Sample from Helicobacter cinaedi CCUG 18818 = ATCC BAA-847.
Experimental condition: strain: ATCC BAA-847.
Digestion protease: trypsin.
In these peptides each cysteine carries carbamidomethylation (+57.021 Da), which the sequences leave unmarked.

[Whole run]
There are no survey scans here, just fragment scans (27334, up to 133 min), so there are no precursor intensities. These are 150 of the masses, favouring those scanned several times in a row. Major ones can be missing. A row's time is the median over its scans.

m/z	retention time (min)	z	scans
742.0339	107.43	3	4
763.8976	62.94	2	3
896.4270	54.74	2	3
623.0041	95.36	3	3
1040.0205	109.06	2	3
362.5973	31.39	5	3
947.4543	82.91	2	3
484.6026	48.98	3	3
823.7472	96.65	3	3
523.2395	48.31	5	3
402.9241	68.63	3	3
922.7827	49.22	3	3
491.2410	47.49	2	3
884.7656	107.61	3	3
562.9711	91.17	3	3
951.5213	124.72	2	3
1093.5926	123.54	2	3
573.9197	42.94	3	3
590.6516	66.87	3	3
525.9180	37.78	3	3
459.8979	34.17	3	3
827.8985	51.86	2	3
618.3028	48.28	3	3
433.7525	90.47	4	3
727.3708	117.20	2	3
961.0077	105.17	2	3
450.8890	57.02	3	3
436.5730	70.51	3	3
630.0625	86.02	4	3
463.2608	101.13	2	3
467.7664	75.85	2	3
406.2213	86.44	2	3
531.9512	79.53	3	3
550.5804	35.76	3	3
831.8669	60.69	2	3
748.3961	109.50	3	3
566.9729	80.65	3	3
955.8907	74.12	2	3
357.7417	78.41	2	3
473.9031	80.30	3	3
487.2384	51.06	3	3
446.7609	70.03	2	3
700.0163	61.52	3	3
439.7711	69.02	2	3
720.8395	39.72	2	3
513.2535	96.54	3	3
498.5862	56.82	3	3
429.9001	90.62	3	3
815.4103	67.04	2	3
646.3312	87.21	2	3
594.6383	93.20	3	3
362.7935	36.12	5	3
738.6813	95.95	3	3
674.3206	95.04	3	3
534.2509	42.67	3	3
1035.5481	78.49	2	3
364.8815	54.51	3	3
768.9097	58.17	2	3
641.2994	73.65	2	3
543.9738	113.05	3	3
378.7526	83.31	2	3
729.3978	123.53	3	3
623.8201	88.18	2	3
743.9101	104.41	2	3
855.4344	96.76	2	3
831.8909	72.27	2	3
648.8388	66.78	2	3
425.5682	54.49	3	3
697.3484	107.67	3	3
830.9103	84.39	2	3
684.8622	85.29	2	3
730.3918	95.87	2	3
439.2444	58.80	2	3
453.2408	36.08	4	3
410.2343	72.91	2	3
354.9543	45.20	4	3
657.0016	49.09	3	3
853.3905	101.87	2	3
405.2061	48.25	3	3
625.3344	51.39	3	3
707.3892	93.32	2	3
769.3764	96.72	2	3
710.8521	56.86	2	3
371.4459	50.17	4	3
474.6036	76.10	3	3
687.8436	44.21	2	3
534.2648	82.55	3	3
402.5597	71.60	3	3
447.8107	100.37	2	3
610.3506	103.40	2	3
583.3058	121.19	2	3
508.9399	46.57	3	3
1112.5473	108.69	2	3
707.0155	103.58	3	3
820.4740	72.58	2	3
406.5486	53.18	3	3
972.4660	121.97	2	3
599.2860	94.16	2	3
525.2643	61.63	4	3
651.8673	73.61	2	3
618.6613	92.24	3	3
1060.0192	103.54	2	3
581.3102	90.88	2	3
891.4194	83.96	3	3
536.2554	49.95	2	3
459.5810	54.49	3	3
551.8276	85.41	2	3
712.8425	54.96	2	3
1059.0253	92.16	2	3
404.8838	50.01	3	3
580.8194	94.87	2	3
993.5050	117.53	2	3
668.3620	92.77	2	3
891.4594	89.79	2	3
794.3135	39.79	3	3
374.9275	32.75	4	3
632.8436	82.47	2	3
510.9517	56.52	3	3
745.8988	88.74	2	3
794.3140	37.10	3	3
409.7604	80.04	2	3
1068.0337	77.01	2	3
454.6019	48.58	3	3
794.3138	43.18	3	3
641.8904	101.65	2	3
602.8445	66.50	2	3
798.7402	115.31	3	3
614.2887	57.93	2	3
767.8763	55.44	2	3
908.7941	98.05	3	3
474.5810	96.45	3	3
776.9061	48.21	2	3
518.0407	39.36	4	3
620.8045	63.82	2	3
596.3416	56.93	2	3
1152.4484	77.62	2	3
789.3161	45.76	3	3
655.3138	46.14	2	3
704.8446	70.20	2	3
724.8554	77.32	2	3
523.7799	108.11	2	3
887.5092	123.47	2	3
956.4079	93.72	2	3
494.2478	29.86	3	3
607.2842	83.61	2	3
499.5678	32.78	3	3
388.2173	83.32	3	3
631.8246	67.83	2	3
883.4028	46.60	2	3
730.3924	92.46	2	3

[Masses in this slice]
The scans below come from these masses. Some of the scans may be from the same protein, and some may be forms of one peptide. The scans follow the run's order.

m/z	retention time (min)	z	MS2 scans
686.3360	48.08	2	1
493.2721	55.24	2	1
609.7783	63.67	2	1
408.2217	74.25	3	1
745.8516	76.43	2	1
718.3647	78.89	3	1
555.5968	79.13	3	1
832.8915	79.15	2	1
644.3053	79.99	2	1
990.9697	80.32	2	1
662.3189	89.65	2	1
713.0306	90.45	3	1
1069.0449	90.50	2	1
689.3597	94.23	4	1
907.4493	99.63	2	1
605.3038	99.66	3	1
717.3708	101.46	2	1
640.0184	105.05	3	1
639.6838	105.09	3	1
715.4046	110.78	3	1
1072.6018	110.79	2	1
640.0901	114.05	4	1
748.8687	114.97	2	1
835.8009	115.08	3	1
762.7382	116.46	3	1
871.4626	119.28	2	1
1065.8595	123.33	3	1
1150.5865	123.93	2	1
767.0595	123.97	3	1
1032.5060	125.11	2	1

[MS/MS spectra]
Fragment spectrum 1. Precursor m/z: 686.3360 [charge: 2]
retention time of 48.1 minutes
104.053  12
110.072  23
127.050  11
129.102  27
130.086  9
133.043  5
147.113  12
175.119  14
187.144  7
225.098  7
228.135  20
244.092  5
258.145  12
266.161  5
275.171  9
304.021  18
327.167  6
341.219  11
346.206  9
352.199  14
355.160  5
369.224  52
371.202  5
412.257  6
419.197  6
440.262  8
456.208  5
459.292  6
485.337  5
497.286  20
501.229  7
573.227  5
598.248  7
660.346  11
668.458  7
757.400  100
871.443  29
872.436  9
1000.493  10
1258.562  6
Annotated peaks: 175.119 [y1]; 369.224 [y3]; 440.262 [y4]; 497.286 [y5]; 660.346 [y6]; 757.400 [y7]; 871.443 [y8]; 1000.493 [y9]; 258.145 [b3]; 501.229 [b5]; 352.199 [y3-NH3]; 355.160 [b4-NH3]; 598.248 [b6-NH3]; 244.092 [internal NE]
Rank 1: LGSNENPYGAPPR (99%)

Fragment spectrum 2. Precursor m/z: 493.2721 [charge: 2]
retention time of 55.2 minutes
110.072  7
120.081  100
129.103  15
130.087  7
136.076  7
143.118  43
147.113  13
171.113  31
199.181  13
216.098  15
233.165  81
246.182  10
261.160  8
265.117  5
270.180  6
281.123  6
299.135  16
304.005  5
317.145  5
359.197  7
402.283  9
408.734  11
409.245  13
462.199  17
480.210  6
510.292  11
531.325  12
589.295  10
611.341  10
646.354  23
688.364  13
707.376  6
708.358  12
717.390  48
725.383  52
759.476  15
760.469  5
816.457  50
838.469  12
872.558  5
Annotated peaks: 147.113 [y1]; 246.182 [y2]; 409.245 [y3]; 510.292 [y4]; 611.341 [y5]; 725.383 [y6]; 838.469 [y7]; 261.160 [b2]; 129.103 [y1-H2O]; 130.087 [y1-NH3]; 707.376 [y6-H2O]; 708.358 [y6-NH3]; 233.165 [a2]; 216.098 [internal NT]; 265.117 [internal TY]; 299.135 [internal NTT-H2O]; 317.145 [internal NTT]; 480.210 [internal NTTY]; 120.081 [Imm-F]; 136.076 [Imm-Y]
Rank 1: FINTTYVK (99%)

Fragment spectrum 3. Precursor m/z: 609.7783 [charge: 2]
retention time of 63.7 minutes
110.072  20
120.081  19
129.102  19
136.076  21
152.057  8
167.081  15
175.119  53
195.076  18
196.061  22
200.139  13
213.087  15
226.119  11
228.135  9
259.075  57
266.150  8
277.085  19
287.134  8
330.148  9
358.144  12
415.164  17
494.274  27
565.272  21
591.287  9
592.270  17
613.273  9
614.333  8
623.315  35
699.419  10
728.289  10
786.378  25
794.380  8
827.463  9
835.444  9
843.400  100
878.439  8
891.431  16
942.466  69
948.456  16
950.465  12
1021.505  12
Annotated peaks: 175.119 [y1]; 494.274 [y4]; 623.315 [y5]; 786.378 [y6]; 843.400 [y7]; 942.466 [y8]; 277.085 [b2]; 213.087 [b2-CH4SO]; 259.075 [b2-H2O]; 358.144 [b3-H2O]; 415.164 [b4-H2O]; 120.081 [Imm-F]; 136.076 [Imm-Y]
Rank 1: EM(ox)VGYETFAR (99%)

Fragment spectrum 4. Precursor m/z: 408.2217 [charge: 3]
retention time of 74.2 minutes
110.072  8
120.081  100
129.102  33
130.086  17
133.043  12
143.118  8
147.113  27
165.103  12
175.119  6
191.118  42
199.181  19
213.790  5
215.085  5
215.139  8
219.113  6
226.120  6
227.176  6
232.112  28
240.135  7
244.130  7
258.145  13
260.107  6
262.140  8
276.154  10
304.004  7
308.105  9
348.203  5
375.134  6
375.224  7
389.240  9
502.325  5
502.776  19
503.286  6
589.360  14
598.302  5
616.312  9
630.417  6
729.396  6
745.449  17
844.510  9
Annotated peaks: 147.113 [y1]; 276.154 [y2]; 389.240 [y3]; 502.325 [y4]; 630.417 [y5]; 745.449 [y6]; 844.510 [y7]; 502.776 [y8^2+]; 219.113 [b2]; 129.102 [y1-H2O]; 130.086 [y1-NH3]; 258.145 [y2-H2O]; 191.118 [a2]; 199.181 [internal LI-CO]; 227.176 [internal LI]; 232.112 [internal CV-CO]; 244.130 [internal DK]; 260.107 [internal CV]; 308.105 [internal FC]; 375.134 [internal CVD]; 120.081 [Imm-F]; 133.043 [Imm-C(cam)]
Rank 1: AFCVDKLIEK (99%)

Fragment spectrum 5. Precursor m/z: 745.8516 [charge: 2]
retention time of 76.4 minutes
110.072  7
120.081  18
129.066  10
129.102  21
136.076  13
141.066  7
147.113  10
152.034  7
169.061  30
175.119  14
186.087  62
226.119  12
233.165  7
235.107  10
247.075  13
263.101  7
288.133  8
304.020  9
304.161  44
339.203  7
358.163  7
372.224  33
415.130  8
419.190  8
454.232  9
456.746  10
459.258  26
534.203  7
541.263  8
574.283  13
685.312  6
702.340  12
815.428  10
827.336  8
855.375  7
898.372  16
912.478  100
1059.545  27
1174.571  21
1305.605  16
Annotated peaks: 147.113 [y1]; 372.224 [y3]; 459.258 [y4]; 574.283 [y5]; 702.340 [y6]; 815.428 [y7]; 912.478 [y8]; 456.746 [y8^2+]; 1059.545 [y9]; 1174.571 [y10]; 1305.605 [y11]; 186.087 [b2]; 129.102 [y1-H2O]; 685.312 [y6-NH3]; 169.061 [b2-NH3]; 415.130 [b4-NH3]; 226.119 [internal PQ]; 235.107 [internal DF-CO]; 247.075 [internal MD]; 263.101 [internal DF]; 339.203 [internal PLQ]; 454.232 [internal PLQD]; 541.263 [internal PLQDS]; 120.081 [Imm-F]
Rank 1: GQMDFPLQDSPQK (99%)

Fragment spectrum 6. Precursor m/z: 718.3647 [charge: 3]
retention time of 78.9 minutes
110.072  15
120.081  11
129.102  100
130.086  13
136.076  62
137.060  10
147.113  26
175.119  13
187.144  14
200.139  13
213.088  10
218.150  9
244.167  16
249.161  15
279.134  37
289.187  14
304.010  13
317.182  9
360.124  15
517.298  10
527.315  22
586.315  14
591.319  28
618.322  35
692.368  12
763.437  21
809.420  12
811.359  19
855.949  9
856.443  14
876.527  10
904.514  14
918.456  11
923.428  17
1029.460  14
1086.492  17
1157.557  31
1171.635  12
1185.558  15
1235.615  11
Annotated peaks: 147.113 [y1]; 591.319 [y5]; 692.368 [y6]; 923.428 [b9]; 1086.492 [b10]; 1185.558 [b11]; 129.102 [y1-H2O]; 130.086 [y1-NH3]; 317.182 [y3-CH4SO]; 527.315 [y5-CH4SO]; 904.514 [y8-CH4SO]; 110.072 [Imm-H]; 136.076 [Imm-Y]
Rank 1: TNAGLHNTNYVYLTPISM(ox)K (90%)

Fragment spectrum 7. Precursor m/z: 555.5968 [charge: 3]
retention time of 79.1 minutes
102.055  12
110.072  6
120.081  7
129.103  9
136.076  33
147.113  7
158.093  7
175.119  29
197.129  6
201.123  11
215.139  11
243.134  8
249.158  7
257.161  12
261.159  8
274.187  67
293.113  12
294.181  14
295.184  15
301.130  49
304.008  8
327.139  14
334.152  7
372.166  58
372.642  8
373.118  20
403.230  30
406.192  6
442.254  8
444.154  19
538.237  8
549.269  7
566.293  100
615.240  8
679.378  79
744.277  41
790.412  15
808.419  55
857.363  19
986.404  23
Annotated peaks: 175.119 [y1]; 274.187 [y2]; 403.230 [y3]; 566.293 [y4]; 679.378 [y5]; 808.419 [y6]; 301.130 [b2]; 372.166 [b3]; 744.277 [b6]; 372.642 [b6^2+]; 857.363 [b7]; 986.404 [b8]; 158.093 [y1-NH3]; 257.161 [y2-NH3]; 549.269 [y4-NH3]; 790.412 [y6-H2O]; 215.139 [internal LE-CO]; 243.134 [internal LE]; 293.113 [internal YE]; 373.118 [internal PCD]; 444.154 [internal APCD]; 615.240 [internal PCDLE]; 102.055 [Imm-E]; 110.072 [Imm-H]; 136.076 [Imm-Y]
Rank 1: YHAPCDLEIYEVR (99%)

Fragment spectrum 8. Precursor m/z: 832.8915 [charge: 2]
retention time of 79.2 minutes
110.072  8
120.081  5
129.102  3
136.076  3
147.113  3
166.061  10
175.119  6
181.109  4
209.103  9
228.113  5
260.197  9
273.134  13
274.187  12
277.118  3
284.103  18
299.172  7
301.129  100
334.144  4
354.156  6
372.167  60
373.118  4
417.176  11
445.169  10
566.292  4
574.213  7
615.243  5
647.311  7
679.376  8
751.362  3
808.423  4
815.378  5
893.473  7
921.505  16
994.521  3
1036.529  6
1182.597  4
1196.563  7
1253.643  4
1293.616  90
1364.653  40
The same neutral mass as scan 7, in a different charge state and at about the same time. The peaks in common include scan 7's b2, b3, y1, y2, y4, y5 and y6.
Annotated peaks: 175.119 [y1]; 274.187 [y2]; 566.292 [y4]; 679.376 [y5]; 808.423 [y6]; 921.505 [y7]; 1036.529 [y8]; 1196.563 [y9]; 1293.616 [y10]; 647.311 [y10^2+]; 1364.653 [y11]; 751.362 [y12^2+]; 301.129 [b2]; 372.167 [b3]; 354.156 [b3-H2O]; 273.134 [a2]; 181.109 [internal HA-CO]; 209.103 [internal HA]; 373.118 [internal PCD]; 615.243 [internal PCDLE]; 110.072 [Imm-H]; 136.076 [Imm-Y]
Rank 1: YHAPCDLEIYEVR (99%)
Looks chimeric with: AVQLASTTPYSAAIGSK (2+, m/z 832.95): 147.113 [y1]; 299.172 [b3]; 893.473 [y9]; 994.521 [y10]; 1182.597 [y12]; 1253.643 [y13]

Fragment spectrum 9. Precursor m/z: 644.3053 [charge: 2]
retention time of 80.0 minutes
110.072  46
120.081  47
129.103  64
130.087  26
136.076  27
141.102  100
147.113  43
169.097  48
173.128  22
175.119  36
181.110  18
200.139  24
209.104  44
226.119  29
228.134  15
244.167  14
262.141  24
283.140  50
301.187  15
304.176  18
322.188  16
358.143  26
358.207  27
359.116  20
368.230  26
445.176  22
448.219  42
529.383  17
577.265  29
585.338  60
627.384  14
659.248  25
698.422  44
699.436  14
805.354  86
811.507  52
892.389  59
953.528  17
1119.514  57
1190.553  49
Annotated peaks: none made
Rank 1: unassigned
A peptide near this m/z would explain some peaks: SSDSVLLGAVGGPK (2+, m/z 643.85): 147.113 [y1]; 244.167 [y2]; 301.187 [y3]; 358.207 [y4]; 585.338 [y7]; 698.422 [y8]; 811.507 [y9]

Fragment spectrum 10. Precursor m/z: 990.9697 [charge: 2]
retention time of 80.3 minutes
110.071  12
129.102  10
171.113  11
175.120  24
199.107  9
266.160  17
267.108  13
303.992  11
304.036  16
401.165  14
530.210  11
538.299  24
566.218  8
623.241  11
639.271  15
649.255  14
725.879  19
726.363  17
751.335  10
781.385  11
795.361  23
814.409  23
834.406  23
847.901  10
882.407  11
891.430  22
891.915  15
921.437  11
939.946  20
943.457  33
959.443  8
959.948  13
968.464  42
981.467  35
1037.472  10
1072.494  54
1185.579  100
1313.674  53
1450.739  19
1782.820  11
Annotated peaks: 175.120 [y1]; 538.299 [y4]; 814.409 [y6]; 943.457 [y7]; 1072.494 [y8]; 1185.579 [y9]; 1313.674 [y10]; 1450.739 [y11]; 725.879 [y11^2+]; 847.901 [y13^2+]; 891.430 [y14^2+]; 939.946 [y15^2+]; 199.107 [b2]; 401.165 [b4]; 530.210 [b5]; 795.361 [b7]; 1037.472 [b9]; 781.385 [y12-H2O^2+]; 882.407 [y14-H2O^2+]; 649.255 [b6-H2O]; 171.113 [a2]; 981.467 [precursor-H2O^2+]; 266.160 [internal HK]; 267.108 [internal EH]; 566.218 [internal PSDEH]; 110.071 [Imm-H]
Rank 1: TPSDEHKLEEFESLYR at M+1 (99%)

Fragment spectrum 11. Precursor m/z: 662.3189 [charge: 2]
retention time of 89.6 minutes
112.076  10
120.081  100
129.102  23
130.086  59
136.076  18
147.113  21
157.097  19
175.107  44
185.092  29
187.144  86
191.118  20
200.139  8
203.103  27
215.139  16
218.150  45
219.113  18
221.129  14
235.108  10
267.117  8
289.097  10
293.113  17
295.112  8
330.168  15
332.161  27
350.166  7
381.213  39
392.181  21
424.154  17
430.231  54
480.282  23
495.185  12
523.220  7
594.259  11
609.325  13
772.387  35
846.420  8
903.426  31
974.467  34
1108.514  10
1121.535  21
Annotated peaks: 147.113 [y1]; 218.150 [y2]; 381.213 [y3]; 480.282 [y4]; 609.325 [y5]; 772.387 [y6]; 903.426 [y7]; 974.467 [y8]; 1121.535 [y9]; 203.103 [b2]; 129.102 [y1-H2O]; 130.086 [y1-NH3]; 200.139 [y2-H2O]; 185.092 [b2-H2O]; 332.161 [b3-H2O]; 175.107 [a2]; 191.118 [internal FA-CO]; 219.113 [internal FA]; 235.108 [internal YA]; 267.117 [internal MY-CO]; 293.113 [internal YE]; 295.112 [internal MY]; 392.181 [internal YEV]; 424.154 [internal MYE]; 523.220 [internal MYEV]; 120.081 [Imm-F]; 136.076 [Imm-Y]
Rank 1: TTFAMYEVYAK (99%)

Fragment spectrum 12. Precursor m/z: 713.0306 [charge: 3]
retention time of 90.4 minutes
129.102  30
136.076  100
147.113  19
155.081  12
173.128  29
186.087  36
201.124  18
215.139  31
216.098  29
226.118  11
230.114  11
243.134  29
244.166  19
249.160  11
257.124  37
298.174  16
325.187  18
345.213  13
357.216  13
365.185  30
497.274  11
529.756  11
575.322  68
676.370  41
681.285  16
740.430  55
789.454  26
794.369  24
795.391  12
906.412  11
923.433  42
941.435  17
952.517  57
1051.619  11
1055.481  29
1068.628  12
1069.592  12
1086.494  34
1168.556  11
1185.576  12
Relative to scan 6, the neutral mass is about 16.00 Da lighter. Recurring here: scan 6's b9, b10 and y1. Moved by the same mass: that scan's y5 to 575.322, y6 to 676.370.
Annotated peaks: 147.113 [y1]; 365.185 [y3]; 575.322 [y5]; 676.370 [y6]; 789.454 [y7]; 952.517 [y8]; 216.098 [b2]; 923.433 [b9]; 1086.494 [b10]; 129.102 [y1-H2O]; 906.412 [b9-NH3]; 173.128 [internal IS-CO]; 186.087 [internal NA]; 201.124 [internal IS]; 215.139 [internal LT]; 298.174 [internal PIS]; 136.076 [Imm-Y]
Rank 1: TNAGLHNTNYVYLTPISMK (99%)

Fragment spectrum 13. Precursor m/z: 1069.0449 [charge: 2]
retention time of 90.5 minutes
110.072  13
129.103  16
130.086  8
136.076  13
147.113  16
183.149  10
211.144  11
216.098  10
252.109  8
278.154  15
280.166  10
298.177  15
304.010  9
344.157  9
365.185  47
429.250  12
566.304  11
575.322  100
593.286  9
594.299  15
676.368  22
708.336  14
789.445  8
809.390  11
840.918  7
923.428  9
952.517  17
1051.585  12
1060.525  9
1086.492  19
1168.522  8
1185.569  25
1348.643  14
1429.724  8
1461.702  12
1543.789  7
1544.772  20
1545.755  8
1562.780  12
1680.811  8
The same neutral mass as scan 12, in a different charge state and at about the same time. Recurring here: scan 12's b9, b10, y1, y3, y5, y6, y7 and y8.
Annotated peaks: 147.113 [y1]; 278.154 [y2]; 365.185 [y3]; 575.322 [y5]; 676.368 [y6]; 789.445 [y7]; 952.517 [y8]; 1051.585 [y9]; 1429.724 [y12]; 1543.789 [y13]; 840.918 [y14^2+]; 216.098 [b2]; 344.157 [b4]; 594.299 [b6]; 708.336 [b7]; 809.390 [b8]; 923.428 [b9]; 1086.492 [b10]; 1185.569 [b11]; 593.286 [b11^2+]; 1348.643 [b12]; 1461.702 [b13]; 1562.780 [b14]; 129.103 [y1-H2O]; 130.086 [y1-NH3]; 1168.522 [b11-NH3]; 1544.772 [b14-H2O]; 1545.755 [b14-NH3]; 566.304 [a6]; 1060.525 [precursor-NH3^2+]; 183.149 [internal PI-CO]; 211.144 [internal PI]; 252.109 [internal HN]; 280.166 [internal PIS-H2O]; 298.177 [internal PIS]; 110.072 [Imm-H]; 136.076 [Imm-Y]
Rank 1: TNAGLHNTNYVYLTPISMK (99%)

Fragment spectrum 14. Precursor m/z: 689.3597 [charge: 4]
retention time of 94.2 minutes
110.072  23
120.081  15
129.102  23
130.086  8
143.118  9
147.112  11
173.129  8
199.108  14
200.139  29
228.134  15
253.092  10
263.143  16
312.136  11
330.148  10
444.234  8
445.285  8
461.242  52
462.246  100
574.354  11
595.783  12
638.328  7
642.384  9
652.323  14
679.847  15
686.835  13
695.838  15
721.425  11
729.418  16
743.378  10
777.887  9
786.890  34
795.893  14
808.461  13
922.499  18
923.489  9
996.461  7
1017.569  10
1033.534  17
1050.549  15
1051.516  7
Annotated peaks: 147.112 [y1]; 808.461 [y15^2+]; 129.102 [y1-H2O]; 130.086 [y1-NH3]; 110.072 [Imm-H]; 120.081 [Imm-F]
Rank 1: IYRGDFYHSGIGITKNDEIIESVK (25%)

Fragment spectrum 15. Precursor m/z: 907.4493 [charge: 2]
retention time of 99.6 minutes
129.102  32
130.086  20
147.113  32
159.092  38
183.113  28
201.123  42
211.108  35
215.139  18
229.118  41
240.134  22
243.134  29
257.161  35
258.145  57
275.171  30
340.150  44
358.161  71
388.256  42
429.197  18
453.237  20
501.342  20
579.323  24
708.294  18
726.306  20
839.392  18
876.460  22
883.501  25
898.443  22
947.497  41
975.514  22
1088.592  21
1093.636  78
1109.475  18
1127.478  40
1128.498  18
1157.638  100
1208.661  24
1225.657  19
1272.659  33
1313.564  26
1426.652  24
Annotated peaks: 147.113 [y1]; 275.171 [y2]; 388.256 [y3]; 501.342 [y4]; 975.514 [y7]; 1088.592 [y8]; 1225.657 [y9]; 726.306 [b7]; 839.392 [b8]; 1127.478 [b10]; 1313.564 [b11]; 1426.652 [b12]; 129.102 [y1-H2O]; 130.086 [y1-NH3]; 257.161 [y2-H2O]; 708.294 [b7-H2O]; 1109.475 [b10-H2O]; 258.145 [a3]; 898.443 [precursor-H2O^2+]; 159.092 [Imm-W]
Rank 1: EGVDSTHLCQWLLQK (90%) / EVGDSTHLCQWLLQK (5%)
These differ by one swap of neighbours.
Looks chimeric with: EVELADPIANM(ox)GAQLVK (2+, m/z 907.47): 229.118 [b2]; 358.161 [b3]; 876.460 [y8]; 947.497 [y9]; 1157.638 [y11]; 1272.659 [y12]

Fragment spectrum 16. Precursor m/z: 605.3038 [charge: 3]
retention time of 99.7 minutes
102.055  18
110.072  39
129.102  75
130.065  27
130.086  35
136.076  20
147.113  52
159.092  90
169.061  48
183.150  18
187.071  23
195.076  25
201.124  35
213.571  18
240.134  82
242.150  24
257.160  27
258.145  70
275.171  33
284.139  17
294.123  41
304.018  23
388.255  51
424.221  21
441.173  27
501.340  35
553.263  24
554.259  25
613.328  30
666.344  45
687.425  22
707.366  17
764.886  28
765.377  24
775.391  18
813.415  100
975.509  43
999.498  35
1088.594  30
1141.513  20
The same neutral mass as scan 15, at another charge and at about the same time. Shared peaks include that scan's y1, y2, y3, y4, y7 and y8.
Annotated peaks: 147.113 [y1]; 275.171 [y2]; 388.255 [y3]; 501.340 [y4]; 687.425 [y5]; 975.509 [y7]; 1088.594 [y8]; 613.328 [y9^2+]; 707.366 [y11^2+]; 764.886 [y12^2+]; 187.071 [b2]; 129.102 [y1-H2O]; 130.086 [y1-NH3]; 257.160 [y2-H2O]; 169.061 [b2-H2O]; 102.055 [a1]; 258.145 [a3]; 242.150 [internal LQ]; 441.173 [internal DSTH]; 110.072 [Imm-H]; 159.092 [Imm-W]
Rank 1: EGVDSTHLCQWLLQK (99%)
Looks chimeric with: NPWFLENYK (2+, m/z 605.80): 424.221 [y3]; 553.263 [y4]; 666.344 [y5]; 813.415 [y6]; 999.498 [y7]

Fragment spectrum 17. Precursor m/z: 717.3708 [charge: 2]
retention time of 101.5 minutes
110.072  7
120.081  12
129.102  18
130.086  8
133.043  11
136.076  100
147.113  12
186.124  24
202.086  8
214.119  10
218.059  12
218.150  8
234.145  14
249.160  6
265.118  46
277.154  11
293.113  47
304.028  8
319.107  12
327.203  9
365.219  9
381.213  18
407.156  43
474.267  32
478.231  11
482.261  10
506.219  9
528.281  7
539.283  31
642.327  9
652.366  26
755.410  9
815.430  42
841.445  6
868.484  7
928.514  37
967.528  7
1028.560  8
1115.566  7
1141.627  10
Annotated peaks: 147.113 [y1]; 234.145 [y2]; 381.213 [y3]; 482.261 [y4]; 539.283 [y5]; 652.366 [y6]; 815.430 [y7]; 928.514 [y8]; 1141.627 [y10]; 293.113 [b2]; 407.156 [b3]; 129.102 [y1-H2O]; 130.086 [y1-NH3]; 265.118 [a2]; 186.124 [internal NV-CO]; 214.119 [internal NV]; 249.160 [internal IY-CO]; 277.154 [internal IY]; 327.203 [internal NVI]; 120.081 [Imm-F]; 136.076 [Imm-Y]
Rank 1: YENVIYLGTFSK (99%)

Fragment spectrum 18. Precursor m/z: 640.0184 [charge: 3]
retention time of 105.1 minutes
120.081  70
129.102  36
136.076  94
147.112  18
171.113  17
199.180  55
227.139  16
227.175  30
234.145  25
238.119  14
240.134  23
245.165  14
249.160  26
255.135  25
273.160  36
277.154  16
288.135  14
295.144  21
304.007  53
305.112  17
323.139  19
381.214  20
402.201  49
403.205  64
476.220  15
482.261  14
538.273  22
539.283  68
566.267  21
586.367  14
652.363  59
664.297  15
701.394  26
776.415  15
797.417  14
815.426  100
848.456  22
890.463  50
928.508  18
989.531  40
Annotated peaks: 147.112 [y1]; 234.145 [y2]; 381.214 [y3]; 482.261 [y4]; 539.283 [y5]; 652.363 [y6]; 815.426 [y7]; 928.508 [y8]; 227.175 [b2]; 776.415 [b6]; 890.463 [b7]; 989.531 [b8]; 129.102 [y1-H2O]; 797.417 [y7-H2O]; 199.180 [a2]; 171.113 [internal LG]; 249.160 [internal IY-CO]; 277.154 [internal IY]; 120.081 [Imm-F]; 136.076 [Imm-Y]
Rank 1: LIEKYENVIYLGTFSK at M+1 (99%)

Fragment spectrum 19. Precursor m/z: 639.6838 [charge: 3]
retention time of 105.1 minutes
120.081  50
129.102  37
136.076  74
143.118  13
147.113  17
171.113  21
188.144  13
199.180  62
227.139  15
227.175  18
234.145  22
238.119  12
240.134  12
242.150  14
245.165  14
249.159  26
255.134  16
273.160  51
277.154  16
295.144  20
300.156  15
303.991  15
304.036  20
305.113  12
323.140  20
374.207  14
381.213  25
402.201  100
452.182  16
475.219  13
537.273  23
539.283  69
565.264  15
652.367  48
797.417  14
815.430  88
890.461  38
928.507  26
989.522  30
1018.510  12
Relative to scan 17, this peptide measures about 483.30 Da heavier. Shared peaks include scan 17's y1, y2, y3, y5, y6, y7 and y8. Shifted by that mass: that scan's b3 to 890.461 (b7 here).
Annotated peaks: 147.113 [y1]; 234.145 [y2]; 381.213 [y3]; 539.283 [y5]; 652.367 [y6]; 815.430 [y7]; 928.507 [y8]; 227.175 [b2]; 890.461 [b7]; 989.522 [b8]; 129.102 [y1-H2O]; 797.417 [y7-H2O]; 199.180 [a2]; 143.118 [internal LG-CO]; 171.113 [internal LG]; 249.159 [internal IY-CO]; 277.154 [internal IY]; 120.081 [Imm-F]; 136.076 [Imm-Y]
Rank 1: LIEKYENVIYLGTFSK (99%)

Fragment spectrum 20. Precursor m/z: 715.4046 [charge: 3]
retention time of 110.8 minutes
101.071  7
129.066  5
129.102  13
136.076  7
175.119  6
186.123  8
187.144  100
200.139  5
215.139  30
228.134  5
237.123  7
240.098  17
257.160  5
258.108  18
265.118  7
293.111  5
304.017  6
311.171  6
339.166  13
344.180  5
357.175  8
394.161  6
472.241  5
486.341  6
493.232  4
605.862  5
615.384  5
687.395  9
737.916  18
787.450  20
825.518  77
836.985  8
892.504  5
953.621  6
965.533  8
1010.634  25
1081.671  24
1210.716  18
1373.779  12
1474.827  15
Annotated peaks: 175.119 [y1]; 486.341 [y4]; 615.384 [y5]; 825.518 [y7]; 953.621 [y8]; 1010.634 [y9]; 1081.671 [y10]; 1210.716 [y11]; 605.862 [y11^2+]; 1373.779 [y12]; 687.395 [y12^2+]; 1474.827 [y13]; 737.916 [y13^2+]; 787.450 [y14^2+]; 836.985 [y15^2+]; 965.533 [y17^2+]; 215.139 [b2]; 344.180 [b3]; 472.241 [b4]; 257.160 [y2-NH3]; 892.504 [y16-NH3^2+]; 187.144 [a2]; 129.066 [internal AG]; 186.123 [internal GK]; 200.139 [internal QV-CO]; 228.134 [internal QV]; 237.123 [internal TY-CO]; 240.098 [internal EQ-H2O]; 258.108 [internal EQ]; 265.118 [internal TY]; 293.111 [internal YE]; 339.166 [internal EQV-H2O]; 357.175 [internal EQV]; 394.161 [internal TYE]; 493.232 [internal VTYE]; 101.071 [Imm-Q]; 136.076 [Imm-Y]
Rank 1: TLEQVVTYEAGKPIELVVR (99%)

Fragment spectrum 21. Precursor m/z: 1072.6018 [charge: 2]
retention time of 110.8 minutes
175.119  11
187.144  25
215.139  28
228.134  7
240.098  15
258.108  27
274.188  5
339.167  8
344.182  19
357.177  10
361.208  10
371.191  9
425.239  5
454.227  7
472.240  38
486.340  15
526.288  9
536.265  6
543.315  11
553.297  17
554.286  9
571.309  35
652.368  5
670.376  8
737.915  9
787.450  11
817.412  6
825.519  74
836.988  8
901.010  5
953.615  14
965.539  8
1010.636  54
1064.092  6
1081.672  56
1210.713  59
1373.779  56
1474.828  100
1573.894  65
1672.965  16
Same neutral mass as scan 20, at another charge and at about the same time. The peaks in common include that scan's y10, y11, y12, y13, y13^2+, y14^2+, y15^2+ and y17^2+.
Annotated peaks: 175.119 [y1]; 274.188 [y2]; 486.340 [y4]; 825.519 [y7]; 953.615 [y8]; 1010.636 [y9]; 1081.672 [y10]; 1210.713 [y11]; 1373.779 [y12]; 1474.828 [y13]; 737.915 [y13^2+]; 1573.894 [y14]; 787.450 [y14^2+]; 1672.965 [y15]; 836.988 [y15^2+]; 901.010 [y16^2+]; 965.539 [y17^2+]; 215.139 [b2]; 344.182 [b3]; 472.240 [b4]; 571.309 [b5]; 670.376 [b6]; 454.227 [b4-H2O]; 553.297 [b5-H2O]; 554.286 [b5-NH3]; 652.368 [b6-H2O]; 187.144 [a2]; 543.315 [a5]; 1064.092 [precursor-NH3^2+]; 228.134 [internal QV]; 240.098 [internal EQ-H2O]; 258.108 [internal EQ]; 339.167 [internal EQV-H2O]; 357.177 [internal EQV]; 371.191 [internal LEQ]
Rank 1: TLEQVVTYEAGKPIELVVR (99%)

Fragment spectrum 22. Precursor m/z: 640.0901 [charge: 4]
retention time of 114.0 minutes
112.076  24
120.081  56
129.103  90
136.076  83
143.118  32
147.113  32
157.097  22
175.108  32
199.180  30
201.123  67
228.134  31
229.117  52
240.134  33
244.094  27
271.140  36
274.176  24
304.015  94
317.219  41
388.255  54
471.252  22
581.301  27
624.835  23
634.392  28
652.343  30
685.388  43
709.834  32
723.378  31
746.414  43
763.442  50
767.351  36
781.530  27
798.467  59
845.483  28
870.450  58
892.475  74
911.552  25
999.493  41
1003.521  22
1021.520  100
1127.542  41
Annotated peaks: 581.301 [y4]; 652.343 [y5]; 723.378 [y6]; 870.450 [y7]; 999.493 [y8]; 1127.542 [y9]; 709.834 [y12^2+]; 767.351 [y13^2+]; 228.134 [b2]; 471.252 [b4]; 685.388 [b6]; 798.467 [b7]; 911.552 [b8]; 244.094 [internal DGA]; 120.081 [Imm-F]; 136.076 [Imm-Y]
Rank 1: INKDTLIIIDGAYQEFAAYKDR (99%)

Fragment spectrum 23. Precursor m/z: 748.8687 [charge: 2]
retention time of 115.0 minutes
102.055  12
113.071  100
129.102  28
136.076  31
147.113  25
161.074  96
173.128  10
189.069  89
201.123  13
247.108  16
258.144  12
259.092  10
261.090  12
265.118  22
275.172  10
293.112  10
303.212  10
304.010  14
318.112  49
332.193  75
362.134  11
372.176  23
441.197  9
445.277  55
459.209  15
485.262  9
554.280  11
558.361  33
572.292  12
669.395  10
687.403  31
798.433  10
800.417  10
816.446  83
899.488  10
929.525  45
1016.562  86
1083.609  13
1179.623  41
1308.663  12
Annotated peaks: 147.113 [y1]; 275.172 [y2]; 332.193 [y3]; 445.277 [y4]; 558.361 [y5]; 687.403 [y6]; 816.446 [y7]; 929.525 [y8]; 1016.562 [y9]; 1179.623 [y10]; 1308.663 [y11]; 189.069 [b2]; 318.112 [b3]; 129.102 [y1-H2O]; 258.144 [y2-NH3]; 669.395 [y6-H2O]; 798.433 [y7-H2O]; 161.074 [a2]; 173.128 [internal SI-CO]; 201.123 [internal SI]; 259.092 [internal EE]; 261.090 [internal ME]; 265.118 [internal EY-CO]; 293.112 [internal EY]; 372.176 [internal IEE]; 459.209 [internal SIEE]; 485.262 [internal IEEL]; 102.055 [Imm-E]; 136.076 [Imm-Y]
Rank 1: GMEYSIEELLGQK (99%)

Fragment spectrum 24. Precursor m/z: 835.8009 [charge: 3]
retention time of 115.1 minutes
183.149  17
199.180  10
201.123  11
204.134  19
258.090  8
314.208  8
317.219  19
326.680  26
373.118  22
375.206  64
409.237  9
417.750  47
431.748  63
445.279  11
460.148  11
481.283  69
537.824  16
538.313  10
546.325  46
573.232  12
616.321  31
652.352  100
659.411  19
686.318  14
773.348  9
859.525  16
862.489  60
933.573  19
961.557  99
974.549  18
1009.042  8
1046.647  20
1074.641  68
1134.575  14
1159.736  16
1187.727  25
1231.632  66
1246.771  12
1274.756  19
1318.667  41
Annotated peaks: 204.134 [y2]; 317.219 [y3]; 445.279 [y4]; 546.325 [y5]; 659.411 [y6]; 859.525 [y8]; 974.549 [y9]; 1134.575 [y10]; 1231.632 [y11]; 616.321 [y11^2+]; 1318.667 [y12]; 538.313 [b5]; 652.352 [b6]; 326.680 [b6^2+]; 375.206 [b7^2+]; 862.489 [b8]; 431.748 [b8^2+]; 961.557 [b9]; 481.283 [b9^2+]; 1074.641 [b10]; 537.824 [b10^2+]; 1187.727 [b11]; 1274.756 [b12]; 1046.647 [a10]; 1159.736 [a11]; 201.123 [internal IS]; 258.090 [internal PC]; 314.208 [internal LIS]; 373.118 [internal PCD]; 460.148 [internal SPCD]; 573.232 [internal PCDSL]; 686.318 [internal PCDSLI]
Rank 1: RPVNANPIVLISPCDSLITQLGK (99%)

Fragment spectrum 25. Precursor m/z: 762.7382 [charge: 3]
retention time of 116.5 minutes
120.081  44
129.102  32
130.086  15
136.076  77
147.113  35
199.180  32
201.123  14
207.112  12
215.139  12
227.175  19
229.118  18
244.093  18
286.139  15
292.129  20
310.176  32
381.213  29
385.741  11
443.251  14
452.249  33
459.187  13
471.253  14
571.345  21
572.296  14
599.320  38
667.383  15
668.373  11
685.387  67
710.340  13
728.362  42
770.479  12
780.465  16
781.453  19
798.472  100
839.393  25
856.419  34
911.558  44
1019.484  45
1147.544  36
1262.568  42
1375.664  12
Relative to scan 22, the neutral mass is about 271.14 Da lighter. Recurring here: scan 22's b4, b6, b7 and b8. Moved by the same mass: scan 22's y5 to 381.213 (y3 here), y6 to 452.249 (y4 here), y7 to 599.320 (y5 here), y8 to 728.362 (y6 here), y9 to 856.419 (y7 here).
Annotated peaks: 147.113 [y1]; 310.176 [y2]; 381.213 [y3]; 452.249 [y4]; 599.320 [y5]; 728.362 [y6]; 856.419 [y7]; 1019.484 [y8]; 1147.544 [y10]; 1262.568 [y11]; 1375.664 [y12]; 471.253 [b4]; 685.387 [b6]; 798.472 [b7]; 911.558 [b8]; 129.102 [y1-H2O]; 130.086 [y1-NH3]; 839.393 [y7-NH3]; 667.383 [b6-H2O]; 780.465 [b7-H2O]; 781.453 [b7-NH3]; 770.479 [a7]; 199.180 [internal LI-CO]; 201.123 [internal ID-CO]; 215.139 [internal TL]; 227.175 [internal LI]; 229.118 [internal ID]; 244.093 [internal DGA]; 286.139 [internal IDG]; 292.129 [internal YQ]; 443.251 [internal DTLI]; 120.081 [Imm-F]; 136.076 [Imm-Y]
Rank 1: INKDTLIIIDGAYQEFAAYK (99%)

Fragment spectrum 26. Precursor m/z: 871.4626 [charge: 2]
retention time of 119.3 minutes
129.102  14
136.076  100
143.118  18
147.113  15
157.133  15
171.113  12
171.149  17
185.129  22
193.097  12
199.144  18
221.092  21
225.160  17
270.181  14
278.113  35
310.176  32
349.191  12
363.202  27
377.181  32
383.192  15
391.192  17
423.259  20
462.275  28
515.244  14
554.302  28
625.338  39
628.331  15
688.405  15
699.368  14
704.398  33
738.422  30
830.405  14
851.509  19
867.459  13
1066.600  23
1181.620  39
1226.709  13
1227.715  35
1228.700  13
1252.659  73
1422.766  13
Annotated peaks: 147.113 [y1]; 310.176 [y2]; 423.259 [y3]; 554.302 [y4]; 625.338 [y5]; 738.422 [y6]; 851.509 [y7]; 1066.600 [y9]; 1181.620 [y10]; 1252.659 [y11]; 1422.766 [y13]; 377.181 [b4]; 129.102 [a2]; 143.118 [internal GI-CO]; 157.133 [internal IA-CO]; 171.113 [internal GI]; 185.129 [internal IA]; 193.097 [internal GY-CO]; 221.092 [internal GY]; 278.113 [internal GYG]; 136.076 [Imm-Y]
Rank 1: VGYGIADSQIIAMLYK (99%)

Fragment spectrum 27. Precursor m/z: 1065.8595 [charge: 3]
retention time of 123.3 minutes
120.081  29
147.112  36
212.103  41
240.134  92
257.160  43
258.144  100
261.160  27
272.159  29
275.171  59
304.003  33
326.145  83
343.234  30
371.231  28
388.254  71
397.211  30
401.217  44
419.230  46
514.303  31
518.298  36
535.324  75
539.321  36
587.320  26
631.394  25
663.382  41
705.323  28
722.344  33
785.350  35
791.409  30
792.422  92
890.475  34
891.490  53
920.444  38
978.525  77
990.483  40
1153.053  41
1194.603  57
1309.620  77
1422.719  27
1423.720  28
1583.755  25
Annotated peaks: 147.112 [y1]; 275.171 [y2]; 388.254 [y3]; 535.324 [y4]; 663.382 [y5]; 792.422 [y6]; 891.490 [y7]; 978.525 [y8]; 1194.603 [y10]; 1309.620 [y11]; 1422.719 [y12]; 258.144 [b3]; 371.231 [b4]; 518.298 [b5]; 791.409 [b7]; 890.475 [b8]; 257.160 [y2-H2O]; 240.134 [b3-H2O]; 343.234 [a4]; 212.103 [internal PN]; 261.160 [internal IF]; 272.159 [internal SAI]; 326.145 [internal PNN]; 397.211 [internal PLGE]; 419.230 [internal SAIF]; 120.081 [Imm-F]; 1423.720 [y12 isotope]
Rank 1: VSAIFLCVPNNPLGECLDSESVEQFIQK at M+2 (95%)

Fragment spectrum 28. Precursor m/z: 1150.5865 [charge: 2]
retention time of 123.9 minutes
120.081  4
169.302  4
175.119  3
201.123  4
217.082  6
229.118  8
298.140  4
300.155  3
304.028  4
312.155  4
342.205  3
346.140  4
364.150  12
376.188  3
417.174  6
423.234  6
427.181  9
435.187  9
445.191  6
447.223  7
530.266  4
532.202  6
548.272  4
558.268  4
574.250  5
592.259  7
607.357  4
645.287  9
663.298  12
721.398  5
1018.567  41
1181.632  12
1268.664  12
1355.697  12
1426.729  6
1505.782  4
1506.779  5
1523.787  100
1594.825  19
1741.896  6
Annotated peaks: 175.119 [y1]; 423.234 [y3]; 607.357 [y5]; 721.398 [y6]; 1018.567 [y9]; 1181.632 [y10]; 1268.664 [y11]; 1355.697 [y12]; 1426.729 [y13]; 1523.787 [y14]; 1594.825 [y15]; 1741.896 [y16]; 229.118 [b2]; 342.205 [b3]; 1505.782 [y14-H2O]; 201.123 [a2]; 217.082 [internal SE]; 346.140 [internal SEF-H2O]; 364.150 [internal SEF]; 435.187 [internal SEFA]; 445.191 [internal DLSE]; 120.081 [Imm-F]; 1506.779 [y14-H2O isotope]
Rank 1: IDLSEFAPASSYPSLNALFTR at M+1 (99%)

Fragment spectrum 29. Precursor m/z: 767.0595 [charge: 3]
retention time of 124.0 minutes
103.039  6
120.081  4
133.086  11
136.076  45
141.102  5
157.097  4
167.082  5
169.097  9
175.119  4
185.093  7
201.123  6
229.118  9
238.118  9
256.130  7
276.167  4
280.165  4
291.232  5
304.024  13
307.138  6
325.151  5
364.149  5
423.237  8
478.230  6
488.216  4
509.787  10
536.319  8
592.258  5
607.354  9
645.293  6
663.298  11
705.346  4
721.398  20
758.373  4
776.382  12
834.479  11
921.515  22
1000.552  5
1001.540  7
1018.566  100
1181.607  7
Annotated peaks: 175.119 [y1]; 276.167 [y2]; 423.237 [y3]; 536.319 [y4]; 607.354 [y5]; 721.398 [y6]; 834.479 [y7]; 921.515 [y8]; 1018.566 [y9]; 509.787 [y9^2+]; 229.118 [b2]; 705.346 [b6]; 776.382 [b7]; 1000.552 [y9-H2O]; 1001.540 [y9-NH3]; 758.373 [b7-H2O]; 201.123 [a2]; 141.102 [internal AP-CO]; 157.097 [internal PS-CO]; 167.082 [internal PS-H2O]; 169.097 [internal AP]; 185.093 [internal PS]; 238.118 [internal PAS-H2O]; 256.130 [internal PAS]; 364.149 [internal SEF]; 120.081 [Imm-F]; 136.076 [Imm-Y]
Rank 1: IDLSEFAPASSYPSLNALFTR (99%)

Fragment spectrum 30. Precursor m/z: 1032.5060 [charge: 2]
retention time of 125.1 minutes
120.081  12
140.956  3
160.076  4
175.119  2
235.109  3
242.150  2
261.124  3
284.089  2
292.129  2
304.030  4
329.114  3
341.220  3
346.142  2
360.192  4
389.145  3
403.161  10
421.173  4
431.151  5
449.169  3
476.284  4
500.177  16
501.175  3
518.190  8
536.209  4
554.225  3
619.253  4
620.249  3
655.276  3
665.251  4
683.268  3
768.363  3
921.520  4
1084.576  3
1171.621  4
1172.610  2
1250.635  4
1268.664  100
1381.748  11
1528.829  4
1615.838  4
Annotated peaks: 175.119 [y1]; 476.284 [y4]; 921.520 [y8]; 1084.576 [y9]; 1171.621 [y10]; 1268.664 [y11]; 1381.748 [y12]; 1528.829 [y13]; 1615.838 [y14]; 449.169 [b4]; 536.209 [b5]; 683.268 [b6]; 1250.635 [y11-H2O]; 284.089 [b3-H2O]; 431.151 [b4-H2O]; 518.190 [b5-H2O]; 665.251 [b6-H2O]; 421.173 [a4]; 655.276 [a6]; 235.109 [internal FS]; 292.129 [internal GFS]; 120.081 [Imm-F]
Rank 1: EN(deam)GFSFIPSYANFITLSR (95%)

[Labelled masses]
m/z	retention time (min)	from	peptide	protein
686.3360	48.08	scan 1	LGSNENPYGAPPR	hisC
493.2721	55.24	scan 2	FINTTYVK	psd
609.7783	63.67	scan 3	EM(ox)VGYETFAR	hisC
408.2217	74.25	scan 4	AFCVDKLIEK	hisC
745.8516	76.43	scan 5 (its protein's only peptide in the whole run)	GQMDFPLQDSPQK	Uncharacterized protein (A0AAI8MPH6) (rests on one peptide)
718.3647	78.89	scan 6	TNAGLHNTNYVYLTPISM(ox)K	psd
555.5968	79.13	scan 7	YHAPCDLEIYEVR	psd
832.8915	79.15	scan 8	YHAPCDLEIYEVR	psd
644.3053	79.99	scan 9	unknown	-
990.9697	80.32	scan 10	TPSDEHKLEEFESLYR at M+1	hisC
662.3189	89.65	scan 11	TTFAMYEVYAK	hisC
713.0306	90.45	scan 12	TNAGLHNTNYVYLTPISMK	psd
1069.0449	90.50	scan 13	TNAGLHNTNYVYLTPISMK	psd
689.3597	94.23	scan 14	IYRGDFYHSGIGITKNDEIIESVK (only a guess)	-
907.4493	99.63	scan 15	EGVDSTHLCQWLLQK	hisC
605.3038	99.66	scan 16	EGVDSTHLCQWLLQK	hisC
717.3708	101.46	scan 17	YENVIYLGTFSK	hisC
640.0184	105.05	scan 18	LIEKYENVIYLGTFSK at M+1	hisC
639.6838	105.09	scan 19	LIEKYENVIYLGTFSK	hisC
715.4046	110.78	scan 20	TLEQVVTYEAGKPIELVVR	hisC
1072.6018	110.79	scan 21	TLEQVVTYEAGKPIELVVR	hisC
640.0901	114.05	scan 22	INKDTLIIIDGAYQEFAAYKDR	hisC
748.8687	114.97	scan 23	GMEYSIEELLGQK	psd
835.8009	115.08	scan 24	RPVNANPIVLISPCDSLITQLGK	psd
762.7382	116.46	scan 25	INKDTLIIIDGAYQEFAAYK	hisC
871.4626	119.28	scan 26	VGYGIADSQIIAMLYK	hisC
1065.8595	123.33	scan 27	VSAIFLCVPNNPLGECLDSESVEQFIQK at M+2	hisC
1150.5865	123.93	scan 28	IDLSEFAPASSYPSLNALFTR at M+1	psd
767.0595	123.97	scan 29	IDLSEFAPASSYPSLNALFTR	psd
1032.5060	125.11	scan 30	EN(deam)GFSFIPSYANFITLSR	hisC

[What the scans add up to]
- Scans 1, 3, 4, 10, 11, 15, 16, 17, 18, 19, 20, 21, 22, 25, 26, 27 and 30: 14 peptides of Histidinol-phosphate aminotransferase (hisC, A0AAI8MHI2). These scans cover residues 20-38, 50-62, 129-139, 148-163, 172-221, 224-245, 254-269 and 304-346 of its 390 residues.
- Scans 2, 6, 7, 8, 12, 13, 23, 24, 28 and 29: 6 peptides of phosphatidylserine decarboxylase (psd, A0ABN0BDJ6). These scans cover residues 26-33, 37-57, 63-85, 96-108, 128-140 and 202-220 of its 261 residues.